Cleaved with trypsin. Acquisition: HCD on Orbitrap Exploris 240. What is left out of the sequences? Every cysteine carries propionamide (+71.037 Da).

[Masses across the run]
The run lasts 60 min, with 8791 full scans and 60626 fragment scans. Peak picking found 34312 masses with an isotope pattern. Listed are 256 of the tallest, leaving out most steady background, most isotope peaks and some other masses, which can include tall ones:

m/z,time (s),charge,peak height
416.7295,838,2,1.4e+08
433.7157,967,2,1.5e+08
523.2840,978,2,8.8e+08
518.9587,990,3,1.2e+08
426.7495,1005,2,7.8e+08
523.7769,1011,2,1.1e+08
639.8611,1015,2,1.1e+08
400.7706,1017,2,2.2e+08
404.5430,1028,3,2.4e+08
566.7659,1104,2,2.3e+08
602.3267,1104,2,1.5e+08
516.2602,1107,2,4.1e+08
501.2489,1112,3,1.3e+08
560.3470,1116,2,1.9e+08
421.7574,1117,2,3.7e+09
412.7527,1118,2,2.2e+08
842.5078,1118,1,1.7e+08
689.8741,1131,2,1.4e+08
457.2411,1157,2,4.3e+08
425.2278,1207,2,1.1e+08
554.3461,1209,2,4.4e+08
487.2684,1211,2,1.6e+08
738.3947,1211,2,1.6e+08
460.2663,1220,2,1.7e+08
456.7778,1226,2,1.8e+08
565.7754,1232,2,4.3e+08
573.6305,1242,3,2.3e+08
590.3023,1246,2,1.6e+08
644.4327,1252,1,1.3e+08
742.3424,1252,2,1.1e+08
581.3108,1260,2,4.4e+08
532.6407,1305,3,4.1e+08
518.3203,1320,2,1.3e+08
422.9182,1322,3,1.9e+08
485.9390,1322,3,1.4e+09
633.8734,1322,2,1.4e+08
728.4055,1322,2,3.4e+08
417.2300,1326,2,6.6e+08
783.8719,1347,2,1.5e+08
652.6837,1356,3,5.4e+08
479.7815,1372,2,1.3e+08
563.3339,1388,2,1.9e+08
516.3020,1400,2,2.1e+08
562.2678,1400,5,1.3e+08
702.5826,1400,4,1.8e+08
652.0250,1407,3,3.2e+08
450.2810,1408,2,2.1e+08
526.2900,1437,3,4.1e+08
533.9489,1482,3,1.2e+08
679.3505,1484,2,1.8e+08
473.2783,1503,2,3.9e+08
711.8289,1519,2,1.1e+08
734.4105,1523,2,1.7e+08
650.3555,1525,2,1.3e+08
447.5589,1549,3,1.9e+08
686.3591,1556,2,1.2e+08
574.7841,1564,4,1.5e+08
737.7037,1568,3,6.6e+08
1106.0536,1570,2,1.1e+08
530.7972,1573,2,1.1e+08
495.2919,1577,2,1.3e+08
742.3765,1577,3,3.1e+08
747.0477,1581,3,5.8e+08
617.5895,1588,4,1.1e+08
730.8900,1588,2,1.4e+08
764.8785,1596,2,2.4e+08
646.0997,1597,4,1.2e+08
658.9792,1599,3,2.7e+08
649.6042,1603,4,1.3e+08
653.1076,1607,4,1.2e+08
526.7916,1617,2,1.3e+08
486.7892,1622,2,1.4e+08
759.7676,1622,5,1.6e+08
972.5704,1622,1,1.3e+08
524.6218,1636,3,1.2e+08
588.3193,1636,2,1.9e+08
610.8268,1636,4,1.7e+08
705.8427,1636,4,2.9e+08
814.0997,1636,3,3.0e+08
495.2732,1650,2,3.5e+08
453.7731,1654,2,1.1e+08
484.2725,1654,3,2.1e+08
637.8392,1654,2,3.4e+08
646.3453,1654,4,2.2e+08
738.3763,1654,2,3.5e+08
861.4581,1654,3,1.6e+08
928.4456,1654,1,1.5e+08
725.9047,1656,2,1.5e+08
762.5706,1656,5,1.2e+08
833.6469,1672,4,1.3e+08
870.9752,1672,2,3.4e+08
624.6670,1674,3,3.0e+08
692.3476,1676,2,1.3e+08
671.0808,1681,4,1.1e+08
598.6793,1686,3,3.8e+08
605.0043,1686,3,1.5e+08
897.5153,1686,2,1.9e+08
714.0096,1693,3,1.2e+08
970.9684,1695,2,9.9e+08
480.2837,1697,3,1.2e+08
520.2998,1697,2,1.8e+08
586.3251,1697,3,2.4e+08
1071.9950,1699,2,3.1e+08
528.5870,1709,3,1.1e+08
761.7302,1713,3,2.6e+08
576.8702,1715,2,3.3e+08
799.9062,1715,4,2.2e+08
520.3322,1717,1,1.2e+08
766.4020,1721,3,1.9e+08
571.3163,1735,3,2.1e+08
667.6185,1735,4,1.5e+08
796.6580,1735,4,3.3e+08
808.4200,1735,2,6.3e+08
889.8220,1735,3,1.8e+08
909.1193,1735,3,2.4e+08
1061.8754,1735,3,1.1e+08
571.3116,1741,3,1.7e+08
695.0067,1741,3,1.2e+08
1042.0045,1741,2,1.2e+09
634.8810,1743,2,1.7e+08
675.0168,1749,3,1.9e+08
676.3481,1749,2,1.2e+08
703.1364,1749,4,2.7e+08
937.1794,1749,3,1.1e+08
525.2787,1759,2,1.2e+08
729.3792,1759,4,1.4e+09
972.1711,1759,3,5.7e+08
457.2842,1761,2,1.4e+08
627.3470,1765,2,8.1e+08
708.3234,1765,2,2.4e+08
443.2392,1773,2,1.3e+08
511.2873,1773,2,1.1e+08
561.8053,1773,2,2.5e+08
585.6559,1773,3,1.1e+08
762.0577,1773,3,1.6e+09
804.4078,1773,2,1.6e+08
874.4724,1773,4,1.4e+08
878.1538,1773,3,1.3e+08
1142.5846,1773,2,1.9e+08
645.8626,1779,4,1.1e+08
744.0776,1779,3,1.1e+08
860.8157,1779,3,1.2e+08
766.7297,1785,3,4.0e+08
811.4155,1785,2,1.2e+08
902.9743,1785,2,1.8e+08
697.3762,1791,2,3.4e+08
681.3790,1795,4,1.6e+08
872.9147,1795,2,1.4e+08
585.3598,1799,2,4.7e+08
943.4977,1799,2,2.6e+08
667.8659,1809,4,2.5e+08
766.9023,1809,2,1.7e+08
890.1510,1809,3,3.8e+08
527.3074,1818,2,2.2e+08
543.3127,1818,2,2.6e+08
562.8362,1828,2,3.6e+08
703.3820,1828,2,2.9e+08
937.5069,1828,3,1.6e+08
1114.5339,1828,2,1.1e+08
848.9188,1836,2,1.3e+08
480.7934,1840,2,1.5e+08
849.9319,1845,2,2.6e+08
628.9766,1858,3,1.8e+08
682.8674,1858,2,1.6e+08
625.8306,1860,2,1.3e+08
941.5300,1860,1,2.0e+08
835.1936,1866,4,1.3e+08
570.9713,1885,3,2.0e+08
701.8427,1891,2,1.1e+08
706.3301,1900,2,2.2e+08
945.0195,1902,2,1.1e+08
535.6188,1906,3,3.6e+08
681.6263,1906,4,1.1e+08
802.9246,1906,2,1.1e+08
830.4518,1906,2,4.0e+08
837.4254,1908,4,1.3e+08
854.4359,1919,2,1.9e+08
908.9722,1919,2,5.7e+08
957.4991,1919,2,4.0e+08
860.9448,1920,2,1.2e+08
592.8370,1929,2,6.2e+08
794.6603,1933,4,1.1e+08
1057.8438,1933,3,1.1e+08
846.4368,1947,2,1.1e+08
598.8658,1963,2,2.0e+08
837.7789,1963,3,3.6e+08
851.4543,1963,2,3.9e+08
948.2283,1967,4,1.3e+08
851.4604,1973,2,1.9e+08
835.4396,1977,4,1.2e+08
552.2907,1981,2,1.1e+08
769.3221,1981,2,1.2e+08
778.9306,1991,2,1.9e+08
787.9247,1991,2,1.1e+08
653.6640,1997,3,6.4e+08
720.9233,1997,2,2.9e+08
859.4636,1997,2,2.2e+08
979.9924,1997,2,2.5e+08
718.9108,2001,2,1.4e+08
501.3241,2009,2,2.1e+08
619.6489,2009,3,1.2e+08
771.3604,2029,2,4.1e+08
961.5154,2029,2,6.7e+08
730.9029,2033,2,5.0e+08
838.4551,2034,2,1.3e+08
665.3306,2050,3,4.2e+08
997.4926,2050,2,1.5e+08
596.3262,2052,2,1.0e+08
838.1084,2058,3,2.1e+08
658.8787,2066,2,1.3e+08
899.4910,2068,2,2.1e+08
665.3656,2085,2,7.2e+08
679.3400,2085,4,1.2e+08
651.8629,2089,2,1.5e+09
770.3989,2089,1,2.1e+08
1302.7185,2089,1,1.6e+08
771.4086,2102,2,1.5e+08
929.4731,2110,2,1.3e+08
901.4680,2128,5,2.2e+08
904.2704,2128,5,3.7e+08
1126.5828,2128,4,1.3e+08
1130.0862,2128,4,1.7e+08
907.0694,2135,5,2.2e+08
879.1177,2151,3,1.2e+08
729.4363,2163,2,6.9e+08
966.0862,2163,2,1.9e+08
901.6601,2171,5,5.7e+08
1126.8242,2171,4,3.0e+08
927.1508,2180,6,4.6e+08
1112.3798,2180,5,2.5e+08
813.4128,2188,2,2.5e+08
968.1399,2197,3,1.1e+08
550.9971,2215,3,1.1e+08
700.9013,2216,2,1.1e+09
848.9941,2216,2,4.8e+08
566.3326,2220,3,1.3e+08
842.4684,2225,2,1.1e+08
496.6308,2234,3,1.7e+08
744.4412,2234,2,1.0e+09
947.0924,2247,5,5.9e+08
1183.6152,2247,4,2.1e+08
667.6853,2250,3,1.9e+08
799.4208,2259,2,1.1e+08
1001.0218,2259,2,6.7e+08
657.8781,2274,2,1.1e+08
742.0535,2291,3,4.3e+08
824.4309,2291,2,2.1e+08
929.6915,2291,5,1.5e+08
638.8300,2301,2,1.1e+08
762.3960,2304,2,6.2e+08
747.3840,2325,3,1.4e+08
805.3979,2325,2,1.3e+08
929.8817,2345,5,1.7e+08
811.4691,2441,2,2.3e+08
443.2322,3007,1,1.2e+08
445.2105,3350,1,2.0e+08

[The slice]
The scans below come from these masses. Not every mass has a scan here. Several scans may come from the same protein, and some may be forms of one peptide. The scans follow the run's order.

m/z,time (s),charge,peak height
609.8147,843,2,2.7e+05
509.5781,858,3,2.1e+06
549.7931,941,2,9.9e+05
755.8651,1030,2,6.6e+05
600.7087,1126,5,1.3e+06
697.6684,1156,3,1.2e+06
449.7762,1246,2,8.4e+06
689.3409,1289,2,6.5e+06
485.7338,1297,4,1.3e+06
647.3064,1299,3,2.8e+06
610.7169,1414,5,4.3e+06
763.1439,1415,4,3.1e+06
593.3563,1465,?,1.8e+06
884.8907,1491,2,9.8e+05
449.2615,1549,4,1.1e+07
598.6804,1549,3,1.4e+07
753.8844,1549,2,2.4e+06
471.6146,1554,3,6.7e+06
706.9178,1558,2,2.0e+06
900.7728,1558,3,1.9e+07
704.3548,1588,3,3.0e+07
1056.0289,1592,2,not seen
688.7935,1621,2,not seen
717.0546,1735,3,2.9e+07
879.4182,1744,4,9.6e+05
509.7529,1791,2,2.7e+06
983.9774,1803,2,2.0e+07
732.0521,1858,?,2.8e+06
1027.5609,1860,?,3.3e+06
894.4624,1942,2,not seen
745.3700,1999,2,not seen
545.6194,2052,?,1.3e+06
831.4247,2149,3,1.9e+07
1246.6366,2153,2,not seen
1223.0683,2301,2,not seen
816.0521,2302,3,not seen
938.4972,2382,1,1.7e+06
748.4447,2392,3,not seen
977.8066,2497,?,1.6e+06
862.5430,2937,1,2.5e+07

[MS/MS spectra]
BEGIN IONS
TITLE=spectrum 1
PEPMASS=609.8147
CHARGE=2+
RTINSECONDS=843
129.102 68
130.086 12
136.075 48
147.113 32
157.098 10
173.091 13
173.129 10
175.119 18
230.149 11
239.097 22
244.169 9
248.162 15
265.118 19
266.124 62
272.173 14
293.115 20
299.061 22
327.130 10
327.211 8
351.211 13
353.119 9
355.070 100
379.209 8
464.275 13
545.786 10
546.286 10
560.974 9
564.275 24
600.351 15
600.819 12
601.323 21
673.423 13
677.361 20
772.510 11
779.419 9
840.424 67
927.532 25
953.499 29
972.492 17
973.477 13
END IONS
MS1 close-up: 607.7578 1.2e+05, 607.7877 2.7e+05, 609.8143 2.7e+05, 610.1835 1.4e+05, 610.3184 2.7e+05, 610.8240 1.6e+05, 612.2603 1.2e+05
Fragment matches: y1 +R (175.119); y6 (564.275); y7 +I (677.361); y8 +Y (840.424); y9 +I (953.499); y10++ +H (545.786); b3 +AGH (266.124); b4 +I (379.209); precursor-H2O++ (600.819); Y immonium (136.075); y10++ isotope (546.286)
Candidate peptides:
  AGHIYISGSASR (high, 99%)

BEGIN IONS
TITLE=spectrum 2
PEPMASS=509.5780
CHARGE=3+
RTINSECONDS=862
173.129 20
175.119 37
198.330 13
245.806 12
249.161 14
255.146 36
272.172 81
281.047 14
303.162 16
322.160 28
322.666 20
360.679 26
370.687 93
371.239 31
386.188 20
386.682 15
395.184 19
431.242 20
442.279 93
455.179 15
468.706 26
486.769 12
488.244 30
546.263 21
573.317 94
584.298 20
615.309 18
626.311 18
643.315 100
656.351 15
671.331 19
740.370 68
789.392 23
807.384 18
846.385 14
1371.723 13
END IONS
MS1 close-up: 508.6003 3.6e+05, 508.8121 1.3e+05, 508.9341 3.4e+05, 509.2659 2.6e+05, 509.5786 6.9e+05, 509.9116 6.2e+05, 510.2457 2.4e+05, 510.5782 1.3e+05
Fragment matches: y1 +R (175.119); y2 +P (272.172); y3 +V (371.239); y4 +A (442.279); y5 +M (573.317); b7++ (360.679); b8 +S (807.384); y2-NH3 (255.146); b6-H2O (615.309); b8-H2O++ (395.184); b9-H2O++ (468.706); precursor-CH4SO+++ (488.244)
Candidate peptides:
  SAHHSLSSM(ox)MAVPR (fairly high, 95%)

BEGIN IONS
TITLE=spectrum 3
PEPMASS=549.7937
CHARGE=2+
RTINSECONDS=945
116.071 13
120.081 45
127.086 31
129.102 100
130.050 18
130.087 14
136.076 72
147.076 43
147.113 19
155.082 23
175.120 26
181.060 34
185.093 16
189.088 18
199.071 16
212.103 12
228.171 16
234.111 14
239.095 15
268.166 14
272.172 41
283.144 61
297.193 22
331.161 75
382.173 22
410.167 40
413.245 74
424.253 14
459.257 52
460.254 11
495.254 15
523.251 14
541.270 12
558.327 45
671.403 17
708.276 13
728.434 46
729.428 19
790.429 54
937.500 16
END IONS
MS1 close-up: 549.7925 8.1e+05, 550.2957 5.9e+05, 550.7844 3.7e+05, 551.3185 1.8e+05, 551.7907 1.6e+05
Fragment matches: y1 +Q (147.076); y2 +S (234.111); y3 +P (331.161); y4 +K (459.257); y5 +V (558.327); y6 +L (671.403); y7 +G (728.434); y8++ +P (413.245); b6 (541.270); y1-NH3 (130.050); b2-H2O (199.071); b5-H2O (410.167); b6-H2O (523.251); a2 (189.088); internal-GPG (212.103); internal-PGL (268.166)
Candidate peptides:
  ESGPGLVKPSQ (high, 99%)

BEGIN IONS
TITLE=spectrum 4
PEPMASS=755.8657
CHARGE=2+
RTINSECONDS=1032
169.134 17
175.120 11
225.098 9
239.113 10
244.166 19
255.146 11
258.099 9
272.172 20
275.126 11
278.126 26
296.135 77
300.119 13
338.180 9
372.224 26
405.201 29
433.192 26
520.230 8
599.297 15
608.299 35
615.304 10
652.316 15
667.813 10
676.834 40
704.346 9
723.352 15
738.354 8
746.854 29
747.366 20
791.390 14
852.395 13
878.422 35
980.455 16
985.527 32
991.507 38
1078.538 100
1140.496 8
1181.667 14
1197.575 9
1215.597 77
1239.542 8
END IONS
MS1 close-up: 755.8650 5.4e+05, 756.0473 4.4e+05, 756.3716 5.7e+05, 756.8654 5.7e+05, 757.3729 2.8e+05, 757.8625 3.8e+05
Fragment matches: y1 +R (175.120); y2 +P (272.172); y6 (704.346); y7 +S (791.390); y8 +S (878.422); y9 +L (991.507); y10 +S (1078.538); y11 +H (1215.597); y11++ (608.299); y12++ +H (676.834); b3 +SAH (296.135); b4 +H (433.192); b5 +S (520.230); b11 (1140.496); b12 +V (1239.542); y2-NH3 (255.146); y11-H2O (1197.575); y11-H2O++ (599.297); b3-H2O (278.126); b6-H2O (615.304); a4 (405.201); precursor-H2O++ (746.854); internal-HS (225.098); internal-HH (275.126); internal-HSL (338.180)
Candidate peptides:
  SAHHSLSSMMAVPR (high, 99%)

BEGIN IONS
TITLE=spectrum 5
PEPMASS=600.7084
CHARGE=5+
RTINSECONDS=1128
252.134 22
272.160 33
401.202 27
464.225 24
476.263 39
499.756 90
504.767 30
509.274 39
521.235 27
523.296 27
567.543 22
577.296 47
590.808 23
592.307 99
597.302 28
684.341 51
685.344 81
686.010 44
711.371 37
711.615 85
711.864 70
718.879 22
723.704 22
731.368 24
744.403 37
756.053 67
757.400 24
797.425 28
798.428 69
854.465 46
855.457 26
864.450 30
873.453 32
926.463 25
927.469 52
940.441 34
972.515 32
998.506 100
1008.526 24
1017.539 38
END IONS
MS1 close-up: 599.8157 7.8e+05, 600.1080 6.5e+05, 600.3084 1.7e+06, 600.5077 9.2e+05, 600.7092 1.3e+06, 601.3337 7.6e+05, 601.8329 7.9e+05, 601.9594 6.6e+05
Fragment matches: y5 (523.296); y7 +PH (757.400); y8 +P (854.465); y9++ +P (476.263); y10 +G (1008.526); y10++ (504.767); y14++ (718.879); y17++ +PHG (864.450); y20+++ +GPC (686.010); y21+++ +L (723.704); y22+++ +P (756.053); b3 +GPP (252.134); b6 +PDG (521.235); b8 +PL (731.368); b19++ (926.463); internal-PPDGPL (577.296)
Candidate peptides:
  GPPPDGPLPLGPCPHGPPPHGPPPHGPPPR as its M+3 isotope (fairly high, 90%)

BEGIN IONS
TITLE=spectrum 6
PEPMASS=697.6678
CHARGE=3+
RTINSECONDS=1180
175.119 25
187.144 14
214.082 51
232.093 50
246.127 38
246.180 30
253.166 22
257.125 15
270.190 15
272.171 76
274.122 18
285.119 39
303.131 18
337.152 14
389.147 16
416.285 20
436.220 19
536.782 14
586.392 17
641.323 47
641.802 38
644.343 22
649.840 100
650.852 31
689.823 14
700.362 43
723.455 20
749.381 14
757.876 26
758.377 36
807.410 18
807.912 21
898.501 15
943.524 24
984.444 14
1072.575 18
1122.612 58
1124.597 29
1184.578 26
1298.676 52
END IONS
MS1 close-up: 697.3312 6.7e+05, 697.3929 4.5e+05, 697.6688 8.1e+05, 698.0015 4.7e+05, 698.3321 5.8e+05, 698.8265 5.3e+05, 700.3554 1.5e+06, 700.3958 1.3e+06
Fragment matches: y2 +VK (246.180); y4 +AV (416.285); y6 +AV (586.392); y7 +H (723.455); y9 +GY (943.524); y10 +E (1072.575); y12 +PE (1298.676); y12++ (649.840); y13++ +T (700.362); y14++ +D (757.876); y15++ +V (807.410); b3 +SGS (232.093); b4 +A (303.131); y11-NH3 (1184.578); y12-NH3++ (641.323); b3-H2O (214.082); b4-H2O (285.119); internal-CV-CO (246.127); internal-CV (274.122); internal-CVD (389.147); y14++ isotope (758.377); y15++ isotope (807.912)
Candidate peptides:
  SGSACVDTPEEGYHAVAVVK as its M+1 isotope (high, 99%)

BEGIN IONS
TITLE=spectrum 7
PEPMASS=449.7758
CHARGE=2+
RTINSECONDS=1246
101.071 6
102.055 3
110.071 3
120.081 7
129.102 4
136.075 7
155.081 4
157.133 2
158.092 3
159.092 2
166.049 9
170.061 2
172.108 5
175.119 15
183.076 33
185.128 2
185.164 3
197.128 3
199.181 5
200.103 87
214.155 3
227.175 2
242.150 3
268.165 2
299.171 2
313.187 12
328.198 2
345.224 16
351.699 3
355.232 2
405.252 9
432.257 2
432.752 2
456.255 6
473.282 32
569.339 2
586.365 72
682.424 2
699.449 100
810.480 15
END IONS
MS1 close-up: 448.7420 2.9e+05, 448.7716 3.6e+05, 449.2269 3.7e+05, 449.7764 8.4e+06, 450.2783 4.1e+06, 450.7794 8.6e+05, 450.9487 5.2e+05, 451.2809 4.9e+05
Fragment matches: y1 +R (175.119); y3 +GL (345.224); y4 +Q (473.282); y5 +L (586.365); y6 +I (699.449); b2 +AQ (200.103); b3 +I (313.187); y1-NH3 (158.092); y3-NH3 (328.198); y4-NH3 (456.255); y5-NH3 (569.339); y6-NH3 (682.424); y7-NH3 (810.480); b2-NH3 (183.076); a2 (172.108); internal-IL-CO (199.181); internal-QI-CO (214.155); internal-IL (227.175); internal-QI (242.150); internal-LQG (299.171); internal-QIL (355.232); Q immonium (101.071)
Candidate peptides:
  AQILQGLR (high, 98%)

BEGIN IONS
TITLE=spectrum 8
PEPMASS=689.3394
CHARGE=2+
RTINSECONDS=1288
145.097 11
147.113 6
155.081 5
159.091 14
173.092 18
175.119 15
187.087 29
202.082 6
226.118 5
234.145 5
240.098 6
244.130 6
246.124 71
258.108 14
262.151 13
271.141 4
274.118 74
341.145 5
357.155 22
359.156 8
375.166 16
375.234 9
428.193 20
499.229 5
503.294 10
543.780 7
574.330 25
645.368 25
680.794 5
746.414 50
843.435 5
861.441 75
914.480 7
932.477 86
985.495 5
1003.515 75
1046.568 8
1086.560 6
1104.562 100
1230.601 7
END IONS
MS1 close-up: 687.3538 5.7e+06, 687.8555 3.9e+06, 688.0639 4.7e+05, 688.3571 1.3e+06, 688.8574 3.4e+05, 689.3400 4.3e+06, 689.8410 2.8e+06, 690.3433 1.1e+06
Fragment matches: y1 +R (175.119); y2 +S (262.151); y3 +I (375.234); y4 +Q (503.294); y5 +A (574.330); y6 +A (645.368); y7 +T (746.414); y8 +D (861.441); y9 +A (932.477); y10 +A (1003.515); y11 +T (1104.562); b2 +SW (274.118); b3 +T (375.166); y8-H2O (843.435); y11-H2O (1086.560); y11-H2O++ (543.780); b3-H2O (357.155); b4-H2O (428.193); b5-H2O (499.229); a2 (246.124); internal-TA-CO (145.097); internal-TA-H2O (155.081); internal-TA (173.092); internal-TAA-H2O (226.118); internal-TAA (244.130); internal-AAD (258.108); internal-AAQ (271.141); internal-TAAD (359.156); W immonium (159.091)
Candidate peptides:
  SWTAADTAAQISR (high, 99%)

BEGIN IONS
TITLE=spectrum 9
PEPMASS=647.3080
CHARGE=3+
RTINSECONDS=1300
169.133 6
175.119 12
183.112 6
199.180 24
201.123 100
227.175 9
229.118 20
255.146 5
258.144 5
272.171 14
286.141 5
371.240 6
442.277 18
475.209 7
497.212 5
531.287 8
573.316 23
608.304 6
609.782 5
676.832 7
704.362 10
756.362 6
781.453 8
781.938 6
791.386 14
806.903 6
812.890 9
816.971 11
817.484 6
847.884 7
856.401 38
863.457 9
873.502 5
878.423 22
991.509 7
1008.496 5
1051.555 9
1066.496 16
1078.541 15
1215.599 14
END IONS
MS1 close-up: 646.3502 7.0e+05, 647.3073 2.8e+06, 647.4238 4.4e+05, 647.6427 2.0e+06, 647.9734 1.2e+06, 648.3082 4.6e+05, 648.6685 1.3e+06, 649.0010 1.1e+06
Relative to scan 4, the neutral mass is about 429.19 Da heavier. The peaks in common include scan 4's y6, y7, y8, y9, y10, y11, y11++ and y12++.
Fragment matches: y1 +R (175.119); y2 +P (272.171); y3 +V (371.240); y4 +A (442.277); y5 +M (573.316); y6 +M (704.362); y7 +S (791.386); y8 +S (878.423); y9 +L (991.509); y10 +S (1078.541); y11 +H (1215.599); y11++ (608.304); y12++ +H (676.832); y15++ +NSA (812.890); y16++ +S (856.401); b2 +DL (229.118); b9++ (475.209); y2-NH3 (255.146); y16-NH3++ (847.884); b12-H2O++ (609.782); a2 (201.123)
Candidate peptides:
  DLSNSAHHSLSSMMAVPR (high, 99%)

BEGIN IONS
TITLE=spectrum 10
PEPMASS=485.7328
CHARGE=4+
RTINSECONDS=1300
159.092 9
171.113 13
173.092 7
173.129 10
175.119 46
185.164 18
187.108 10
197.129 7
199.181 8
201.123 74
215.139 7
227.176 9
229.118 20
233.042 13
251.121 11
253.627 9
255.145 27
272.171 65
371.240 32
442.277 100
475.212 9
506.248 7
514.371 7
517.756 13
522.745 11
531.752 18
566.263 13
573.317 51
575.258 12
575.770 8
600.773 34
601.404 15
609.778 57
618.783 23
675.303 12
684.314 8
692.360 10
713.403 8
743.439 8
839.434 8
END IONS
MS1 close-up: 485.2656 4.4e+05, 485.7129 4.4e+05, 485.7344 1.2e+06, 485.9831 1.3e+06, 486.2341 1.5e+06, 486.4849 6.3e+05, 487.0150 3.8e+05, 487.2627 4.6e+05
The same neutral mass as scan 9, in a different charge state and at about the same time. The peaks in common include that scan's b2, b9++, y1, y2, y3, y4 and y5.
Fragment matches: y1 +R (175.119); y2 +P (272.171); y3 +V (371.240); y4 +A (442.277); y5 +M (573.317); b2 +DL (229.118); b9++ (475.212); b10++ +L (531.752); b12++ +SS (618.783); y2-NH3 (255.145); b10-H2O++ (522.745); b11-H2O++ (566.263); b12-H2O++ (609.778); b13-H2O++ (675.303); a2 (201.123); internal-AV (171.113); internal-VP (197.129)
Candidate peptides:
  DLSNSAHHSLSSMMAVPR (high, 99%)

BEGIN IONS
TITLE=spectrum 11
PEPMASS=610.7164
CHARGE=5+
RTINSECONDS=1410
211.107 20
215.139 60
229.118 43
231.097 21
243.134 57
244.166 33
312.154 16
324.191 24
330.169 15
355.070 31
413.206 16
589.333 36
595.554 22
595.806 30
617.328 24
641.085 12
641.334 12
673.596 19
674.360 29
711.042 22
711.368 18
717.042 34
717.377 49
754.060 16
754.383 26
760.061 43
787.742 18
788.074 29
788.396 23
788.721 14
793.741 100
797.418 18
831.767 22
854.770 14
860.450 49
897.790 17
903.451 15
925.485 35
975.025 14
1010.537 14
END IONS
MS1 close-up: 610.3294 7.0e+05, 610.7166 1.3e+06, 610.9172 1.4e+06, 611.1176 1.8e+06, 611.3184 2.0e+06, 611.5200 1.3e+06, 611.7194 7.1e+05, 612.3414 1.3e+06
Fragment matches: y2 +PK (244.166); y9++ (589.333); y15++ (925.485); y15+++ (617.328); y16++ +V (975.025); y17++ +A (1010.537); y18+++ +E (717.042); y19+++ +E (760.061); y20+++ +T (793.741); y22+++ +SL (860.450); y23+++ +E (903.451); b2 +EV (229.118); y13-NH3++ (788.396); b2-H2O (211.107); b3-H2O (324.191); internal-LT (215.139); internal-TE (231.097); internal-LE (243.134); y18+++ isotope (717.377)
Candidate peptides:
  EVLESLTEEAVKEDNSVHWTRPQKPK (fairly high, 90%)

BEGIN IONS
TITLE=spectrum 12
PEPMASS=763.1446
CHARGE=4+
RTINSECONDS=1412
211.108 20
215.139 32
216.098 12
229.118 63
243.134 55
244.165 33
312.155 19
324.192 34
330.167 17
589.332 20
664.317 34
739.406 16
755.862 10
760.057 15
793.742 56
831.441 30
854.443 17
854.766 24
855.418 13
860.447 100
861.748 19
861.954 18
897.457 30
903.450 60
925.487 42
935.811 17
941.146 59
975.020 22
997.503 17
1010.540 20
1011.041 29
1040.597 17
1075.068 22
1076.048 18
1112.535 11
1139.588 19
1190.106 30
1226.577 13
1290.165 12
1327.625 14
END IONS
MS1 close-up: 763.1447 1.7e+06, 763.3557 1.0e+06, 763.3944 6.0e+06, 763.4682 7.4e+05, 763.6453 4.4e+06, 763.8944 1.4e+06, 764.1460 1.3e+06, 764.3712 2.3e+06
Same neutral mass as scan 11, at another charge and at about the same time. The peaks in common include scan 11's y9++, y15++, y16++, y17++, y19+++, y20+++, y22+++ and y23+++.
Fragment matches: y2 +PK (244.165); y8 (1040.597); y9++ +H (589.332); y12++ +NSV (739.406); y15++ +KED (925.487); y16++ +V (975.020); y17++ +A (1010.540); y18++ +E (1075.068); y19++ +E (1139.588); y19+++ (760.057); y20++ +T (1190.106); y20+++ (793.742); y21+++ +L (831.441); y22++ +S (1290.165); y22+++ (860.447); y23+++ +E (903.450); y24+++ +L (941.146); b2 +EV (229.118); b2-H2O (211.108); b3-H2O (324.192); internal-LT (215.139); internal-LE (243.134); internal-LES-H2O (312.155); internal-LES (330.167); y17++ isotope (1011.041)
Candidate peptides:
  EVLESLTEEAVKEDNSVHWTRPQKPK (high, 99%)

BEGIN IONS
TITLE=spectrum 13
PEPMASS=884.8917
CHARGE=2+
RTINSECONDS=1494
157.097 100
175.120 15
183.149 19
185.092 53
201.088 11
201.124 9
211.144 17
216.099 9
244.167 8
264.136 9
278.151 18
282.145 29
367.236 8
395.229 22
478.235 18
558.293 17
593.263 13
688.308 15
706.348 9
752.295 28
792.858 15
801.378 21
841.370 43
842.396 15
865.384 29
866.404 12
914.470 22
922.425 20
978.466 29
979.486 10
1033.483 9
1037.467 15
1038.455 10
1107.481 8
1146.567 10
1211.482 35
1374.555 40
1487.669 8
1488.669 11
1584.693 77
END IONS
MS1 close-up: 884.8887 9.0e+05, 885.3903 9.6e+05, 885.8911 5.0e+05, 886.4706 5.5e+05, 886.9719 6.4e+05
Fragment matches: y2 +MK (278.151); y4 +AE (478.235); y5 +D (593.263); y6 +I (706.348); y8 +SE (922.425); y10 +CD (1211.482); y11 +Y (1374.555); y13 +PL (1584.693); y13++ (792.858); y14++ +P (841.370); b2 +SP (185.092); b3 +P (282.145); b4 +L (395.229); b5 +Y (558.293); b3-H2O (264.136); a2 (157.097); a4 (367.236); internal-PL-CO (183.149); internal-AE (201.088); internal-PL (211.144)
Candidate peptides:
  SPPLYCDSEIDAEMK (high, 99%)

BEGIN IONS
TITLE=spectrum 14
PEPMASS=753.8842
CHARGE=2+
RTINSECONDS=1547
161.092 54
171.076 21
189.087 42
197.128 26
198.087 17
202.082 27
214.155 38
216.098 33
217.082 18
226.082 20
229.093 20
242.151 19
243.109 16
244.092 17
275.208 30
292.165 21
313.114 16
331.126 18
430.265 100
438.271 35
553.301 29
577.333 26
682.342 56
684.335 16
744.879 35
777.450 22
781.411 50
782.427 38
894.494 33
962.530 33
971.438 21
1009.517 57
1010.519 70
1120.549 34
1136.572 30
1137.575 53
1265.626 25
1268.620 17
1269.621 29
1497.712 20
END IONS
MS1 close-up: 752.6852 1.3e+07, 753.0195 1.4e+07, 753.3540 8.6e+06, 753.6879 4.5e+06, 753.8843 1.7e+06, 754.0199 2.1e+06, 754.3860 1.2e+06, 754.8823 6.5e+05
Fragment matches: y4 (430.265); y5 +F (577.333); y7 +SL (777.450); y9 +GQ (962.530); y10 +C (1136.572); y11 +E (1265.626); b2 +QL (242.151); a2 (214.155); precursor-H2O++ (744.879)
Candidate peptides:
  QLECGQSLFPSVK (high, 99%)
Apparently also in the isolation window: TSQNSELNNMQDLVEDYKK (3+), giving b2 (189.087); y2 (275.208); y3 (438.271); y4 (553.301); y5 (682.342); y6 (781.411); y7 (894.494); y8 (1009.517); y9 (1137.575); y10 (1268.620)

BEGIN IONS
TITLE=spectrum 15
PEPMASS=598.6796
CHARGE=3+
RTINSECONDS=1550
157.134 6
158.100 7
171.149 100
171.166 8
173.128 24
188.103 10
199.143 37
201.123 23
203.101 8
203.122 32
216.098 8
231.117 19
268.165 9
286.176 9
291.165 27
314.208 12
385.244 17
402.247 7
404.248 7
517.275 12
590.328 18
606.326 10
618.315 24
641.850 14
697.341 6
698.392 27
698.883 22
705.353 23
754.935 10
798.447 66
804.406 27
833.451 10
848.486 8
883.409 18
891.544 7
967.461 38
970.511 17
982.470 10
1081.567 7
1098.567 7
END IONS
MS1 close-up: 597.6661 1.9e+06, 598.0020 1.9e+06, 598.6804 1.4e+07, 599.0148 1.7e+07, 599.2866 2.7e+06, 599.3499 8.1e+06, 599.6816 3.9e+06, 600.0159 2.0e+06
Fragment matches: y3 +SGK (291.165); y4 +L (404.248); y5 +W (590.328); y6 +D (705.353); y7 +K (833.451); y8 +H (970.511); y9 +Q (1098.567); y10++ +I (606.326); y11++ +A (641.850); y12++ +L (698.392); y13++ +I (754.935); y14++ +S (798.447); b2 +VV (199.143); b3 +S (286.176); b3-H2O (268.165); a2 (171.149); internal-SI-CO (173.128); internal-SI (201.123); internal-SIL (314.208); internal-SILA (385.244)
Candidate peptides:
  VVSILAIQHKDWLSGK (high, 99%)
Apparently also in the isolation window: MVYWTDVAGR (2+), giving b2 (231.117); y4 (402.247); y5 (517.275); y6 (618.315); y8 (967.461)

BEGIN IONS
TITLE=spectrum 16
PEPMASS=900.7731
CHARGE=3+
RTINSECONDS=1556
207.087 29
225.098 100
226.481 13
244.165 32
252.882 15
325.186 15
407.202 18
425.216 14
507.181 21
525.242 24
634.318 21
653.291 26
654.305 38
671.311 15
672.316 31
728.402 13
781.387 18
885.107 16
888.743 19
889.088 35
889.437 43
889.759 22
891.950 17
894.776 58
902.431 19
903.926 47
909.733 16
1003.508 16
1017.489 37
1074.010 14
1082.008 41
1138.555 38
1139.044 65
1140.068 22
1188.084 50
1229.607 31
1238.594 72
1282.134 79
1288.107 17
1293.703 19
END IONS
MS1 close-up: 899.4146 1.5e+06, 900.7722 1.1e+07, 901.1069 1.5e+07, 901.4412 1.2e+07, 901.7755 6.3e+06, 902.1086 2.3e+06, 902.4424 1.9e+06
Fragment matches: y14++ (903.926); y16++ +NL (1017.489); y17++ +E (1082.008); y18++ +L (1138.555); y19++ +V (1188.084); y20++ +T (1238.594); y21++ +S (1282.134); b2 +HS (225.098); b4 +TV (425.216); b7 +LEN (781.387); y20-H2O++ (1229.607); b2-H2O (207.087); b4-H2O (407.202); precursor-H2O+++ (894.776); internal-NLP (325.186)
Candidate peptides:
  HSTVLENLPQEADRDEYQLLCR (fairly high, 90%)

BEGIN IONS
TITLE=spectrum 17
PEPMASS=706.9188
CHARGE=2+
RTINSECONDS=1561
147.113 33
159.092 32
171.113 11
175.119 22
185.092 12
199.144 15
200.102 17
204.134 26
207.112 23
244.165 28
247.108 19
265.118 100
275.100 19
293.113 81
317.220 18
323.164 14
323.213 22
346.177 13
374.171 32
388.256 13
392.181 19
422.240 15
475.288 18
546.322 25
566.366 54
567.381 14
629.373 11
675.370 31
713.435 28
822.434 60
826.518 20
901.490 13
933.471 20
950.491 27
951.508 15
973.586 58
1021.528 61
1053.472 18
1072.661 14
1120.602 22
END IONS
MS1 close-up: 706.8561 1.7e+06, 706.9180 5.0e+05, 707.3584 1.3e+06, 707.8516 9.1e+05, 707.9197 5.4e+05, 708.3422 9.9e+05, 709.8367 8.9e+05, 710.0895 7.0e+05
Fragment matches: y1 +K (147.113); y2 +P (244.165); y5 +PPK (566.366); y6 +F (713.435); y7 +I (826.518); y8 +F (973.586); y9 +V (1072.661); b5-H2O (422.240)
Candidate peptides:
  VGPSVFIFPPKPK (high, 99%)

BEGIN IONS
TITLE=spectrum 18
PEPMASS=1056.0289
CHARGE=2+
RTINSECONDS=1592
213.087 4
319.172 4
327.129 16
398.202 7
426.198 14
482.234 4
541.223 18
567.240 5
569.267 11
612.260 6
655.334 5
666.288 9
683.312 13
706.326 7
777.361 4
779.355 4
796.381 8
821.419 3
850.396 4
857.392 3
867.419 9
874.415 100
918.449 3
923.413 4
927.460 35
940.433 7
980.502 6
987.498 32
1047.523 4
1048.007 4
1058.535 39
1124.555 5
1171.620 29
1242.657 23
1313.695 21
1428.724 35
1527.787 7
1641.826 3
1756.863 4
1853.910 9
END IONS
Fragment matches: y3 +SGR (319.172); y4 +Y (482.234); y5 +S (569.267); y6 +H (706.326); y7 +A (777.361); y8 +P (874.415); y9 +L (987.498); y10 +A (1058.535); y11 +L (1171.620); y12 +A (1242.657); y13 +A (1313.695); y14 +D (1428.724); y15 +V (1527.787); y16 +N (1641.826); y16++ (821.419); y17 +D (1756.863); y18 +P (1853.910); y18++ (927.460); b10 (940.433); b12 +LA (1124.555); y8-NH3 (857.392); y18-H2O++ (918.449); b6-NH3 (567.240); b10-NH3 (923.413); precursor-NH3++ (1047.523); internal-PD (213.087); internal-PDN (327.129); internal-PDNV (426.198); internal-PDNVD (541.223); internal-PDNVDA (612.260)
Candidate peptides:
  SGIPDNVDAALALPAHSYSGR (high, 99%)

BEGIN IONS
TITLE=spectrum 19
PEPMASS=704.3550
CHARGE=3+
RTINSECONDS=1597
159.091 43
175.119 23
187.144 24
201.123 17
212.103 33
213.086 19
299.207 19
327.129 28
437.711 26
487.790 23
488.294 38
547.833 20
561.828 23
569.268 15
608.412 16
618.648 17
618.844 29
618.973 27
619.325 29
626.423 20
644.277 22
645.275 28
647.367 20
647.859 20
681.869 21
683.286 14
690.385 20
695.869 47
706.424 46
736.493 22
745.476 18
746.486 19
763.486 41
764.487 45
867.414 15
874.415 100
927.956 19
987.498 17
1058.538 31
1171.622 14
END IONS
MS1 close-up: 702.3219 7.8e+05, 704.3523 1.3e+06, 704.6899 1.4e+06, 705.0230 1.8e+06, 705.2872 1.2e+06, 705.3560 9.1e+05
The same neutral mass as scan 18, in a different charge state and at about the same time. Shared peaks include that scan's y5, y8, y9, y10 and y11.
Fragment matches: y1 +R (175.119); y5 (569.268); y8 +PAH (874.415); y8++ (437.711); y9 +L (987.498); y10 +A (1058.538); y11 +L (1171.622); internal-PDN (327.129)
Candidate peptides:
  SGIPDNVDAALALPAHSYSGR (fairly high, 90%)

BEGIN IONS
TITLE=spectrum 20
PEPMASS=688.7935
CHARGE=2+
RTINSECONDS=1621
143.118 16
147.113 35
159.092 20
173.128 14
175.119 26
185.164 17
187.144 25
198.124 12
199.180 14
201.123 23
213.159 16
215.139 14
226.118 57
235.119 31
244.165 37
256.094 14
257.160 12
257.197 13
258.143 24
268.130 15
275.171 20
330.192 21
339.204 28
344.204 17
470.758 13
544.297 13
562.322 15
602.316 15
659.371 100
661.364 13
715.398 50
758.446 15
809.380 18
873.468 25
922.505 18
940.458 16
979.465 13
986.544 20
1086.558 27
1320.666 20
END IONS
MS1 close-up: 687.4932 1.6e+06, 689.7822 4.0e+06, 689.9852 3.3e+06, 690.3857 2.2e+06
Fragment matches: y1 +K (147.113); y2 +P (244.165); y6 (809.380); b3-H2O (256.094); W immonium (159.092)
Candidate peptides:
  ASDYMSYWEPK (fairly high, 90%)

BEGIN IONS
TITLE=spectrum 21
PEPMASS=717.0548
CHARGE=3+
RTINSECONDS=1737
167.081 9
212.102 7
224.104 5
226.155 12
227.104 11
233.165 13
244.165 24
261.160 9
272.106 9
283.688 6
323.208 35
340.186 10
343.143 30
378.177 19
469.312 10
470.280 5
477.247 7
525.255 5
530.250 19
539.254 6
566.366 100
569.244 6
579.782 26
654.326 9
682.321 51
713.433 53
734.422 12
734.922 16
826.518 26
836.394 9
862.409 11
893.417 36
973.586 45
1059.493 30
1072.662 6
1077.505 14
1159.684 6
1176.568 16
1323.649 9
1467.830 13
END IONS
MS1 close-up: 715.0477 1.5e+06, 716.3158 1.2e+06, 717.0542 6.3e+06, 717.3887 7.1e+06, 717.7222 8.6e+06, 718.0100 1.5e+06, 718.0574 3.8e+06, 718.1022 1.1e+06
Fragment matches: y2 +PK (244.165); y4 +PK (469.312); y5 +P (566.366); y5++ (283.688); y6 +F (713.433); y7 +I (826.518); y8 +F (973.586); y9 +V (1072.662); y10 +S (1159.684); y14 (1467.830); y14++ (734.422); b2 +CP (272.106); b3 +A (343.143); b5 +PE (569.244); b6 +L (682.321); b8 +PG (836.394); b9 +G (893.417); b11 +PS (1077.505); b12 +V (1176.568); b13 +F (1323.649); y2-H2O (226.155); b11-H2O (1059.493); a6 (654.326); internal-PGG (212.102); internal-PE (227.104); internal-FI-CO (233.165); internal-FI (261.160); internal-PPK (323.208); internal-PEL (340.186); y14++ isotope (734.922)
Candidate peptides:
  CPAPELPGGPSVFIFPPKPK (fairly high, 95%)

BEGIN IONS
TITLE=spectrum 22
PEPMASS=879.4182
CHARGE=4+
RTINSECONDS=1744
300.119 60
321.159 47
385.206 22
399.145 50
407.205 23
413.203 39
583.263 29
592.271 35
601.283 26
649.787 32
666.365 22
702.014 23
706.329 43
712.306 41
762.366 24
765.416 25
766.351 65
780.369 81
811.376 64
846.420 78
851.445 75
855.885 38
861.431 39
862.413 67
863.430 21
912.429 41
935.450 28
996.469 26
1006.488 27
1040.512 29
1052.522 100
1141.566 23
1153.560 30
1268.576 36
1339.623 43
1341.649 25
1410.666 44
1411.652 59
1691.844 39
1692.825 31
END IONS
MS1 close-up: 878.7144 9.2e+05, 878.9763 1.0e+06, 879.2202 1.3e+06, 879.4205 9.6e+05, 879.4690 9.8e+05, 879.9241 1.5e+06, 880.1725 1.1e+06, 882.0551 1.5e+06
Fragment matches: y2 +CK (321.159); y7 (935.450); y8 +A (1006.488); y9 +F (1153.560); y10 +D (1268.576); y11 +A (1339.623); y12 +A (1410.666); y13++ +L (762.366); y15 +PA (1691.844); y15++ (846.420); y19++ (1052.522); y19+++ (702.014); b3 +SHC (399.145); b5 +IA (583.263); b6 +E (712.306); b7 +V (811.376); b10++ +KED (592.271); b11++ +D (649.787); b12 +L (1411.652); b12++ (706.329); b15++ +PSD (855.885); b16++ +L (912.429); b18++ +PA (996.469); internal-PSD (300.119); internal-DLPS (413.203)
Candidate peptides:
  SHCIAEVKEDDLPSDLPALAADFAEDKEICK (fairly high, 90%)

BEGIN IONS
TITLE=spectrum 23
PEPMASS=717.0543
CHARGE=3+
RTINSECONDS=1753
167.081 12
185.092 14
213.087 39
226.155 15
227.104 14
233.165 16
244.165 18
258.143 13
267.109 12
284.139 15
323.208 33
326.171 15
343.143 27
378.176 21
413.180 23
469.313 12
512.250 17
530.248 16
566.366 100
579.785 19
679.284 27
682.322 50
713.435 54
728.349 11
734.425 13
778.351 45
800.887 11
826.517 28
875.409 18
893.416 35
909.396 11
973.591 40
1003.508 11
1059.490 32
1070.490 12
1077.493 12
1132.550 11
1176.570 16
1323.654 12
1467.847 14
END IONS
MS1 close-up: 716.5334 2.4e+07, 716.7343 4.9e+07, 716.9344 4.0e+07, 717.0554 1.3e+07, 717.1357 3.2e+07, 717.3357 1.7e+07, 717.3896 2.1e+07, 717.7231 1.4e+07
Same precursor as scan 21 and at about the same time. Shared peaks include that scan's y2, y4, y5, y6, y7, y8, y14 and y14++.
Fragment matches: y2 +PK (244.165); y4 +PK (469.313); y5 +P (566.366); y6 +F (713.435); y7 +I (826.517); y8 +F (973.591); y14 (1467.847); y14++ (734.425); b3 +CPA (343.143); b6 +PEL (682.322); b9 +PGG (893.416); b11 +PS (1077.493); b12 +V (1176.570); y2-H2O (226.155); b9-H2O (875.409); b11-H2O (1059.490); internal-PS-H2O (167.081); internal-PS (185.092); internal-PE (227.104); internal-PPK (323.208)
Candidate peptides:
  CPAPELPGGPSVFIFPPKPK (high, 99%)
Apparently also in the isolation window: EHPWEVMPDLYFYRDPEEIEKEEQAAAEK (5+), giving b2 (267.109); b5 (679.284); b6 (778.351); b7 (909.396); y9 (1003.508); y10 (1132.550)

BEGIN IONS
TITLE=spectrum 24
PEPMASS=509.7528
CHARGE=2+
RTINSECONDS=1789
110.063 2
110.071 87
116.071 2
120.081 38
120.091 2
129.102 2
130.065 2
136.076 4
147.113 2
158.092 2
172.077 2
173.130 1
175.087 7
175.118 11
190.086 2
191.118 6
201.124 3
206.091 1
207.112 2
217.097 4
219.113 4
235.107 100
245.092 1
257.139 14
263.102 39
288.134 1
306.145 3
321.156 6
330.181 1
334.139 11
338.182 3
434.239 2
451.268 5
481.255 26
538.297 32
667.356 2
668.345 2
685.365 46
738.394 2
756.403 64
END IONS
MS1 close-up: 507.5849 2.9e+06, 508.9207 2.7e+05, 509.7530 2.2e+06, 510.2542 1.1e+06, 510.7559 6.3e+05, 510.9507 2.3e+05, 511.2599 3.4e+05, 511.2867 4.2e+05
Fragment matches: y1 +R (175.118); y2 +Y (338.182); y3 +L (451.268); y4 +S (538.297); y5 +F (685.365); y6 +A (756.403); b2 +DF (263.102); b3 +A (334.139); y1-NH3 (158.092); y2-NH3 (321.156); y3-NH3 (434.239); y5-H2O (667.356); y5-NH3 (668.345); y6-H2O (738.394); b2-H2O (245.092); a2 (235.107); a3 (306.145); internal-SL-CO (173.130); internal-FA-CO (191.118); internal-SL (201.124); internal-FA (219.113); F immonium (120.081); Y immonium (136.076)
Candidate peptides:
  DFAFSLYR (high, 99%)

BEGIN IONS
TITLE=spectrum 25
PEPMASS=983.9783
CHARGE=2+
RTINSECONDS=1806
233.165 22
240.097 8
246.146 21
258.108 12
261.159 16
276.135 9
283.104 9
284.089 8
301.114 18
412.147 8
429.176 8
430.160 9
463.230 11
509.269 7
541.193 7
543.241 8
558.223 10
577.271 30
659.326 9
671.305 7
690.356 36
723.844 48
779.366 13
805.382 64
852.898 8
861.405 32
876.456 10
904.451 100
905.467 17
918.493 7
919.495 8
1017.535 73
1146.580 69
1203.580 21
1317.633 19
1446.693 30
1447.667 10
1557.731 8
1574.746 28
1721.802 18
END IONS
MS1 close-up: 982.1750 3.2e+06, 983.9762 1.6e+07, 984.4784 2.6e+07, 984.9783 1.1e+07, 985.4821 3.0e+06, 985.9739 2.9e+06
Fragment matches: y2 +IN (246.146); b4 (463.230); b5 +N (577.271); b6 +I (690.356); b9 +EVV (1017.535); b10 +E (1146.580); b11 +G (1203.580); b12 +N (1317.633); b13 +E (1446.693); b14 +Q (1574.746); b15 +F (1721.802); b14-NH3 (1557.731); internal-EQ (258.108); internal-QF (276.135); internal-GNEQ (429.176); internal-EGNE (430.160)
Candidate peptides:
  LGEYNIEVVEGNEQFIN (fairly high, 90%)

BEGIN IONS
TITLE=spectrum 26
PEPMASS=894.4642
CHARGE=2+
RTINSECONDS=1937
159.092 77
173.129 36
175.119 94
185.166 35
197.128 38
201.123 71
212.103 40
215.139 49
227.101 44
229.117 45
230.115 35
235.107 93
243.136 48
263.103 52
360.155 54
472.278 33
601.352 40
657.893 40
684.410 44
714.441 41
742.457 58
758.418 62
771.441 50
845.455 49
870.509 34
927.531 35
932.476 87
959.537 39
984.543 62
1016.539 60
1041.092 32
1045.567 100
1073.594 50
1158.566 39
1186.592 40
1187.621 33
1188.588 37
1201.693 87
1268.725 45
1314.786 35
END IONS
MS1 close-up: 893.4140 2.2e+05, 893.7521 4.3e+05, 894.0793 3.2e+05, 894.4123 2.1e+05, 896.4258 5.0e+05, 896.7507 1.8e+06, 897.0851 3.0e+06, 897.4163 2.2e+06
Fragment matches: y1 +R (175.119); y6 (758.418); y10 (1187.621); b3 +MLD (360.155); b10 (1186.592)
Candidate peptides:
  MLDLQAACLRQVEAR (fairly high, 90%)

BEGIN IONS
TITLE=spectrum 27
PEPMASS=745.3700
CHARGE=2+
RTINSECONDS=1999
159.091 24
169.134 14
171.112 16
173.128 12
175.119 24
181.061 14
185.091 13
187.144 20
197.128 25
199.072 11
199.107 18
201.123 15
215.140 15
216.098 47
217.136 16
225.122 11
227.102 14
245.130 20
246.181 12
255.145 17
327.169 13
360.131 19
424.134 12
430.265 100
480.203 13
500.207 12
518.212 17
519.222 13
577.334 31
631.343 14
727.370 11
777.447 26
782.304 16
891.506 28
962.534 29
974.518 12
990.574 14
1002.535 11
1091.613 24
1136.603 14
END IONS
Relative to scan 14, the neutral mass is about 17.03 Da lighter. The peaks in common include scan 14's y4, y5, y7 and y9. Shifted by that mass: that scan's b2 to 225.122.
Fragment matches: y2 +VK (246.181); y4 +PS (430.265); y5 +F (577.334); y7 +SL (777.447); y9 +GQ (962.534); b2 +(pyro)-QL (225.122); b7-H2O (782.304); a2 (197.128); internal-CGQ (360.131)
Candidate peptides:
  (pyro)-QLECGQSLFPSVK (high, 99%)

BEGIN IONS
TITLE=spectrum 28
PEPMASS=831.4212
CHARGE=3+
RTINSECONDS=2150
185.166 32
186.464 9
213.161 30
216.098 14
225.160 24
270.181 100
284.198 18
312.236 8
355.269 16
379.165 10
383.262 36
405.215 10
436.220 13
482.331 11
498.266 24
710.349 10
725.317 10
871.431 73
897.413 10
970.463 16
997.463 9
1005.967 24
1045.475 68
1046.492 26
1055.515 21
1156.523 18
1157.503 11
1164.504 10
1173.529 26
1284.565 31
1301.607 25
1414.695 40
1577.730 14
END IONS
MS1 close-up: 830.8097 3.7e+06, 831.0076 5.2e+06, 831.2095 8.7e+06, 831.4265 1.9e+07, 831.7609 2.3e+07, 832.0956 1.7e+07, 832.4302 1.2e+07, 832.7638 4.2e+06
Fragment matches: y4 (498.266); y7 +PFE (871.431); y7++ (436.220); y8 +C (1045.475); y9 +Q (1173.529); y10 +Q (1301.607); y11 +L (1414.695); y12 +Y (1577.730); y15++ +FSQ (970.463); y16++ +A (1005.967); y17++ +V (1055.515); b3 +GLV (270.181); b4 +L (383.262); b5 +V (482.331); y9-NH3 (1156.523); y10-NH3 (1284.565); y16-NH3++ (997.463); y17-H2O++ (1046.492); a4 (355.269); internal-LV-CO (185.166); internal-LV (213.161); internal-SQ (216.098); internal-LVA (284.198); internal-QYL (405.215)
Candidate peptides:
  GLVLVAFSQYLQQCPFEDHVK (fairly high, 90%)

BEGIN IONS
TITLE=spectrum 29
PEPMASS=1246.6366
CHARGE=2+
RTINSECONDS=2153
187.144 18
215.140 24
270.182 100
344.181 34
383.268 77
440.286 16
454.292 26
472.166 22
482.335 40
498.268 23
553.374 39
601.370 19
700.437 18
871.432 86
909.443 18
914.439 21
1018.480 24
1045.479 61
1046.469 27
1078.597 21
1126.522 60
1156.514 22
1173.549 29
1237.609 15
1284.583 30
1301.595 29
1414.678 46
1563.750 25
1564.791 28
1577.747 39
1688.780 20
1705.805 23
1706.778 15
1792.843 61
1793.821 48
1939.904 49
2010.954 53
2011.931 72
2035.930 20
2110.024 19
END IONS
Same neutral mass as scan 28, at another charge and at about the same time. Recurring here: that scan's b5, y4, y7, y8, y9, y10, y11 and y12.
Fragment matches: y4 (498.268); y7 +PFE (871.432); y8 +C (1045.479); y9 +Q (1173.549); y10 +Q (1301.595); y11 +L (1414.678); y12 +Y (1577.747); y13 +Q (1705.805); y14 +S (1792.843); y15 +F (1939.904); y16 +A (2010.954); b3 +GLV (270.182); b4 +L (383.268); b5 +V (482.335); b6 +A (553.374); b7 +F (700.437); b10 +SQY (1078.597); b18 (2110.024); y9-NH3 (1156.514); y10-NH3 (1284.583); y13-NH3 (1688.780)
Candidate peptides:
  GLVLVAFSQYLQQCPFEDHVK (high, 99%)

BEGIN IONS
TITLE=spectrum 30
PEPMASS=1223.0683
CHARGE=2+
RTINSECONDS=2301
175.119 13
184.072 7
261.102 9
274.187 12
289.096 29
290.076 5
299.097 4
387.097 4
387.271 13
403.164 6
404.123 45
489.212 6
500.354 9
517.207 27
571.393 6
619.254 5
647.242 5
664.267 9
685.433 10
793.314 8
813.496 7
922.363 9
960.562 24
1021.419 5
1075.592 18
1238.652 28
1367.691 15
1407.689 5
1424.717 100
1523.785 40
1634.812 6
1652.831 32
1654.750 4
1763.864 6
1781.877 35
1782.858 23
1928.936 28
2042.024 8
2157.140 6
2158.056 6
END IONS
Fragment matches: y1 +R (175.119); y2 +V (274.187); y3 +I (387.271); y4 +L (500.354); y5 +A (571.393); y6 +N (685.433); y7 +Q (813.496); y8 +F (960.562); y9 +D (1075.592); y10 +Y (1238.652); y11 +E (1367.691); y12 +G (1424.717); y13 +V (1523.785); y14 +E (1652.831); y15 +E (1781.877); y16 +F (1928.936); y17 +L (2042.024); b2 +NC (289.096); b3 +D (404.123); b4 +L (517.207); b6 +FE (793.314); b7 +E (922.363); b8 +V (1021.419); y12-NH3 (1407.689); y14-H2O (1634.812); y15-H2O (1763.864); b3-NH3 (387.097); b5-NH3 (647.242); a2 (261.102); a4 (489.212); internal-CDL (403.164)
Candidate peptides:
  NCDLFEEVGEYDFQNALIVR (high, 99%)

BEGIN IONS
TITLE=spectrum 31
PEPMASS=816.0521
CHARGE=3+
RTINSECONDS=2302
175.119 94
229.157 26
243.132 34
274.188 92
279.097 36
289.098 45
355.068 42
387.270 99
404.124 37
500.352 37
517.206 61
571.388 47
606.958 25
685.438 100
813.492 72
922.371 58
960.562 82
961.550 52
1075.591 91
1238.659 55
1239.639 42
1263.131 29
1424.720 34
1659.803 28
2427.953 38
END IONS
Fragment matches: y1 +R (175.119); y2 +V (274.188); y3 +I (387.270); y4 +L (500.352); y5 +A (571.388); y6 +N (685.438); y7 +Q (813.492); y8 +F (960.562); y9 +D (1075.591); y10 +Y (1238.659); y12 +GE (1424.720); b2 +NC (289.098); b3 +D (404.124); b4 +L (517.206); b7 +FEE (922.371); internal-YD (279.097)
Candidate peptides:
  NCDLFEEVGEYDFQNALIVR as its M+1 isotope (high, 99%)

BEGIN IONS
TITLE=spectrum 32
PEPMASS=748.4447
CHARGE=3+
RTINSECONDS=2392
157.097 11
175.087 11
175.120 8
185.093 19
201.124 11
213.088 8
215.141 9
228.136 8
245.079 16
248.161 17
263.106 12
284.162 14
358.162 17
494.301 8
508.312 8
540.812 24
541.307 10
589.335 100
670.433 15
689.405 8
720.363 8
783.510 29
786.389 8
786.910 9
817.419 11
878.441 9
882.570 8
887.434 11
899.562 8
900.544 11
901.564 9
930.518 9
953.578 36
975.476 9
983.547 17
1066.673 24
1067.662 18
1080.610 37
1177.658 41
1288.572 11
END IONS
Fragment matches: y2 +TK (248.161); y4 +FL (508.312); y9 (983.547); y10 +P (1080.610); y10++ (540.812); y11 +P (1177.658); y11++ (589.335); b2 +SP (185.093); b3 +V (284.162); b5 +PI (494.301); b9 (953.578); b10 +I (1066.673); a2 (157.097); internal-LT (215.141); internal-PIKIFA (670.433)
Candidate peptides:
  SPVPIKIFAIPPSFAGIFLTK (fairly high, 90%)

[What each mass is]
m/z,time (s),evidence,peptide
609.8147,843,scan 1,AGHIYISGSASR
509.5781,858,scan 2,SAHHSLSSM(ox)MAVPR
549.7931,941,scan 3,ESGPGLVKPSQ
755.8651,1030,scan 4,SAHHSLSSMMAVPR
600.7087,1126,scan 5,GPPPDGPLPLGPCPHGPPPHGPPPHGPPPR as its M+3 isotope
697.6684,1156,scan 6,SGSACVDTPEEGYHAVAVVK as its M+1 isotope
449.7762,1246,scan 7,AQILQGLR
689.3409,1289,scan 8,SWTAADTAAQISR
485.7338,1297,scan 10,DLSNSAHHSLSSMMAVPR
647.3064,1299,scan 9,DLSNSAHHSLSSMMAVPR
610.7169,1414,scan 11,EVLESLTEEAVKEDNSVHWTRPQKPK
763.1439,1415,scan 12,EVLESLTEEAVKEDNSVHWTRPQKPK
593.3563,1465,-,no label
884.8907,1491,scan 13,SPPLYCDSEIDAEMK
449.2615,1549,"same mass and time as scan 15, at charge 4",VVSILAIQHKDWLSGK
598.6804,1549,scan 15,VVSILAIQHKDWLSGK
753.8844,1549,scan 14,QLECGQSLFPSVK
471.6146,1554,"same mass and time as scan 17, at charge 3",VGPSVFIFPPKPK
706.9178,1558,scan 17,VGPSVFIFPPKPK
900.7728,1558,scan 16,HSTVLENLPQEADRDEYQLLCR
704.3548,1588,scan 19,SGIPDNVDAALALPAHSYSGR
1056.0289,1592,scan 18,SGIPDNVDAALALPAHSYSGR
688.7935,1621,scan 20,ASDYMSYWEPK
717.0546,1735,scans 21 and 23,CPAPELPGGPSVFIFPPKPK
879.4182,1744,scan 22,SHCIAEVKEDDLPSDLPALAADFAEDKEICK
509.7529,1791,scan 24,DFAFSLYR
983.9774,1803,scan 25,LGEYNIEVVEGNEQFIN
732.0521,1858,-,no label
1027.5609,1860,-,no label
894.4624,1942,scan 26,MLDLQAACLRQVEAR
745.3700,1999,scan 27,(pyro)-QLECGQSLFPSVK
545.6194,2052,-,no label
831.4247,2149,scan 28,GLVLVAFSQYLQQCPFEDHVK
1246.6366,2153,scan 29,GLVLVAFSQYLQQCPFEDHVK
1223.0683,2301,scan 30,NCDLFEEVGEYDFQNALIVR
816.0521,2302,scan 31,NCDLFEEVGEYDFQNALIVR as its M+1 isotope
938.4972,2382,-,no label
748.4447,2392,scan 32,SPVPIKIFAIPPSFAGIFLTK
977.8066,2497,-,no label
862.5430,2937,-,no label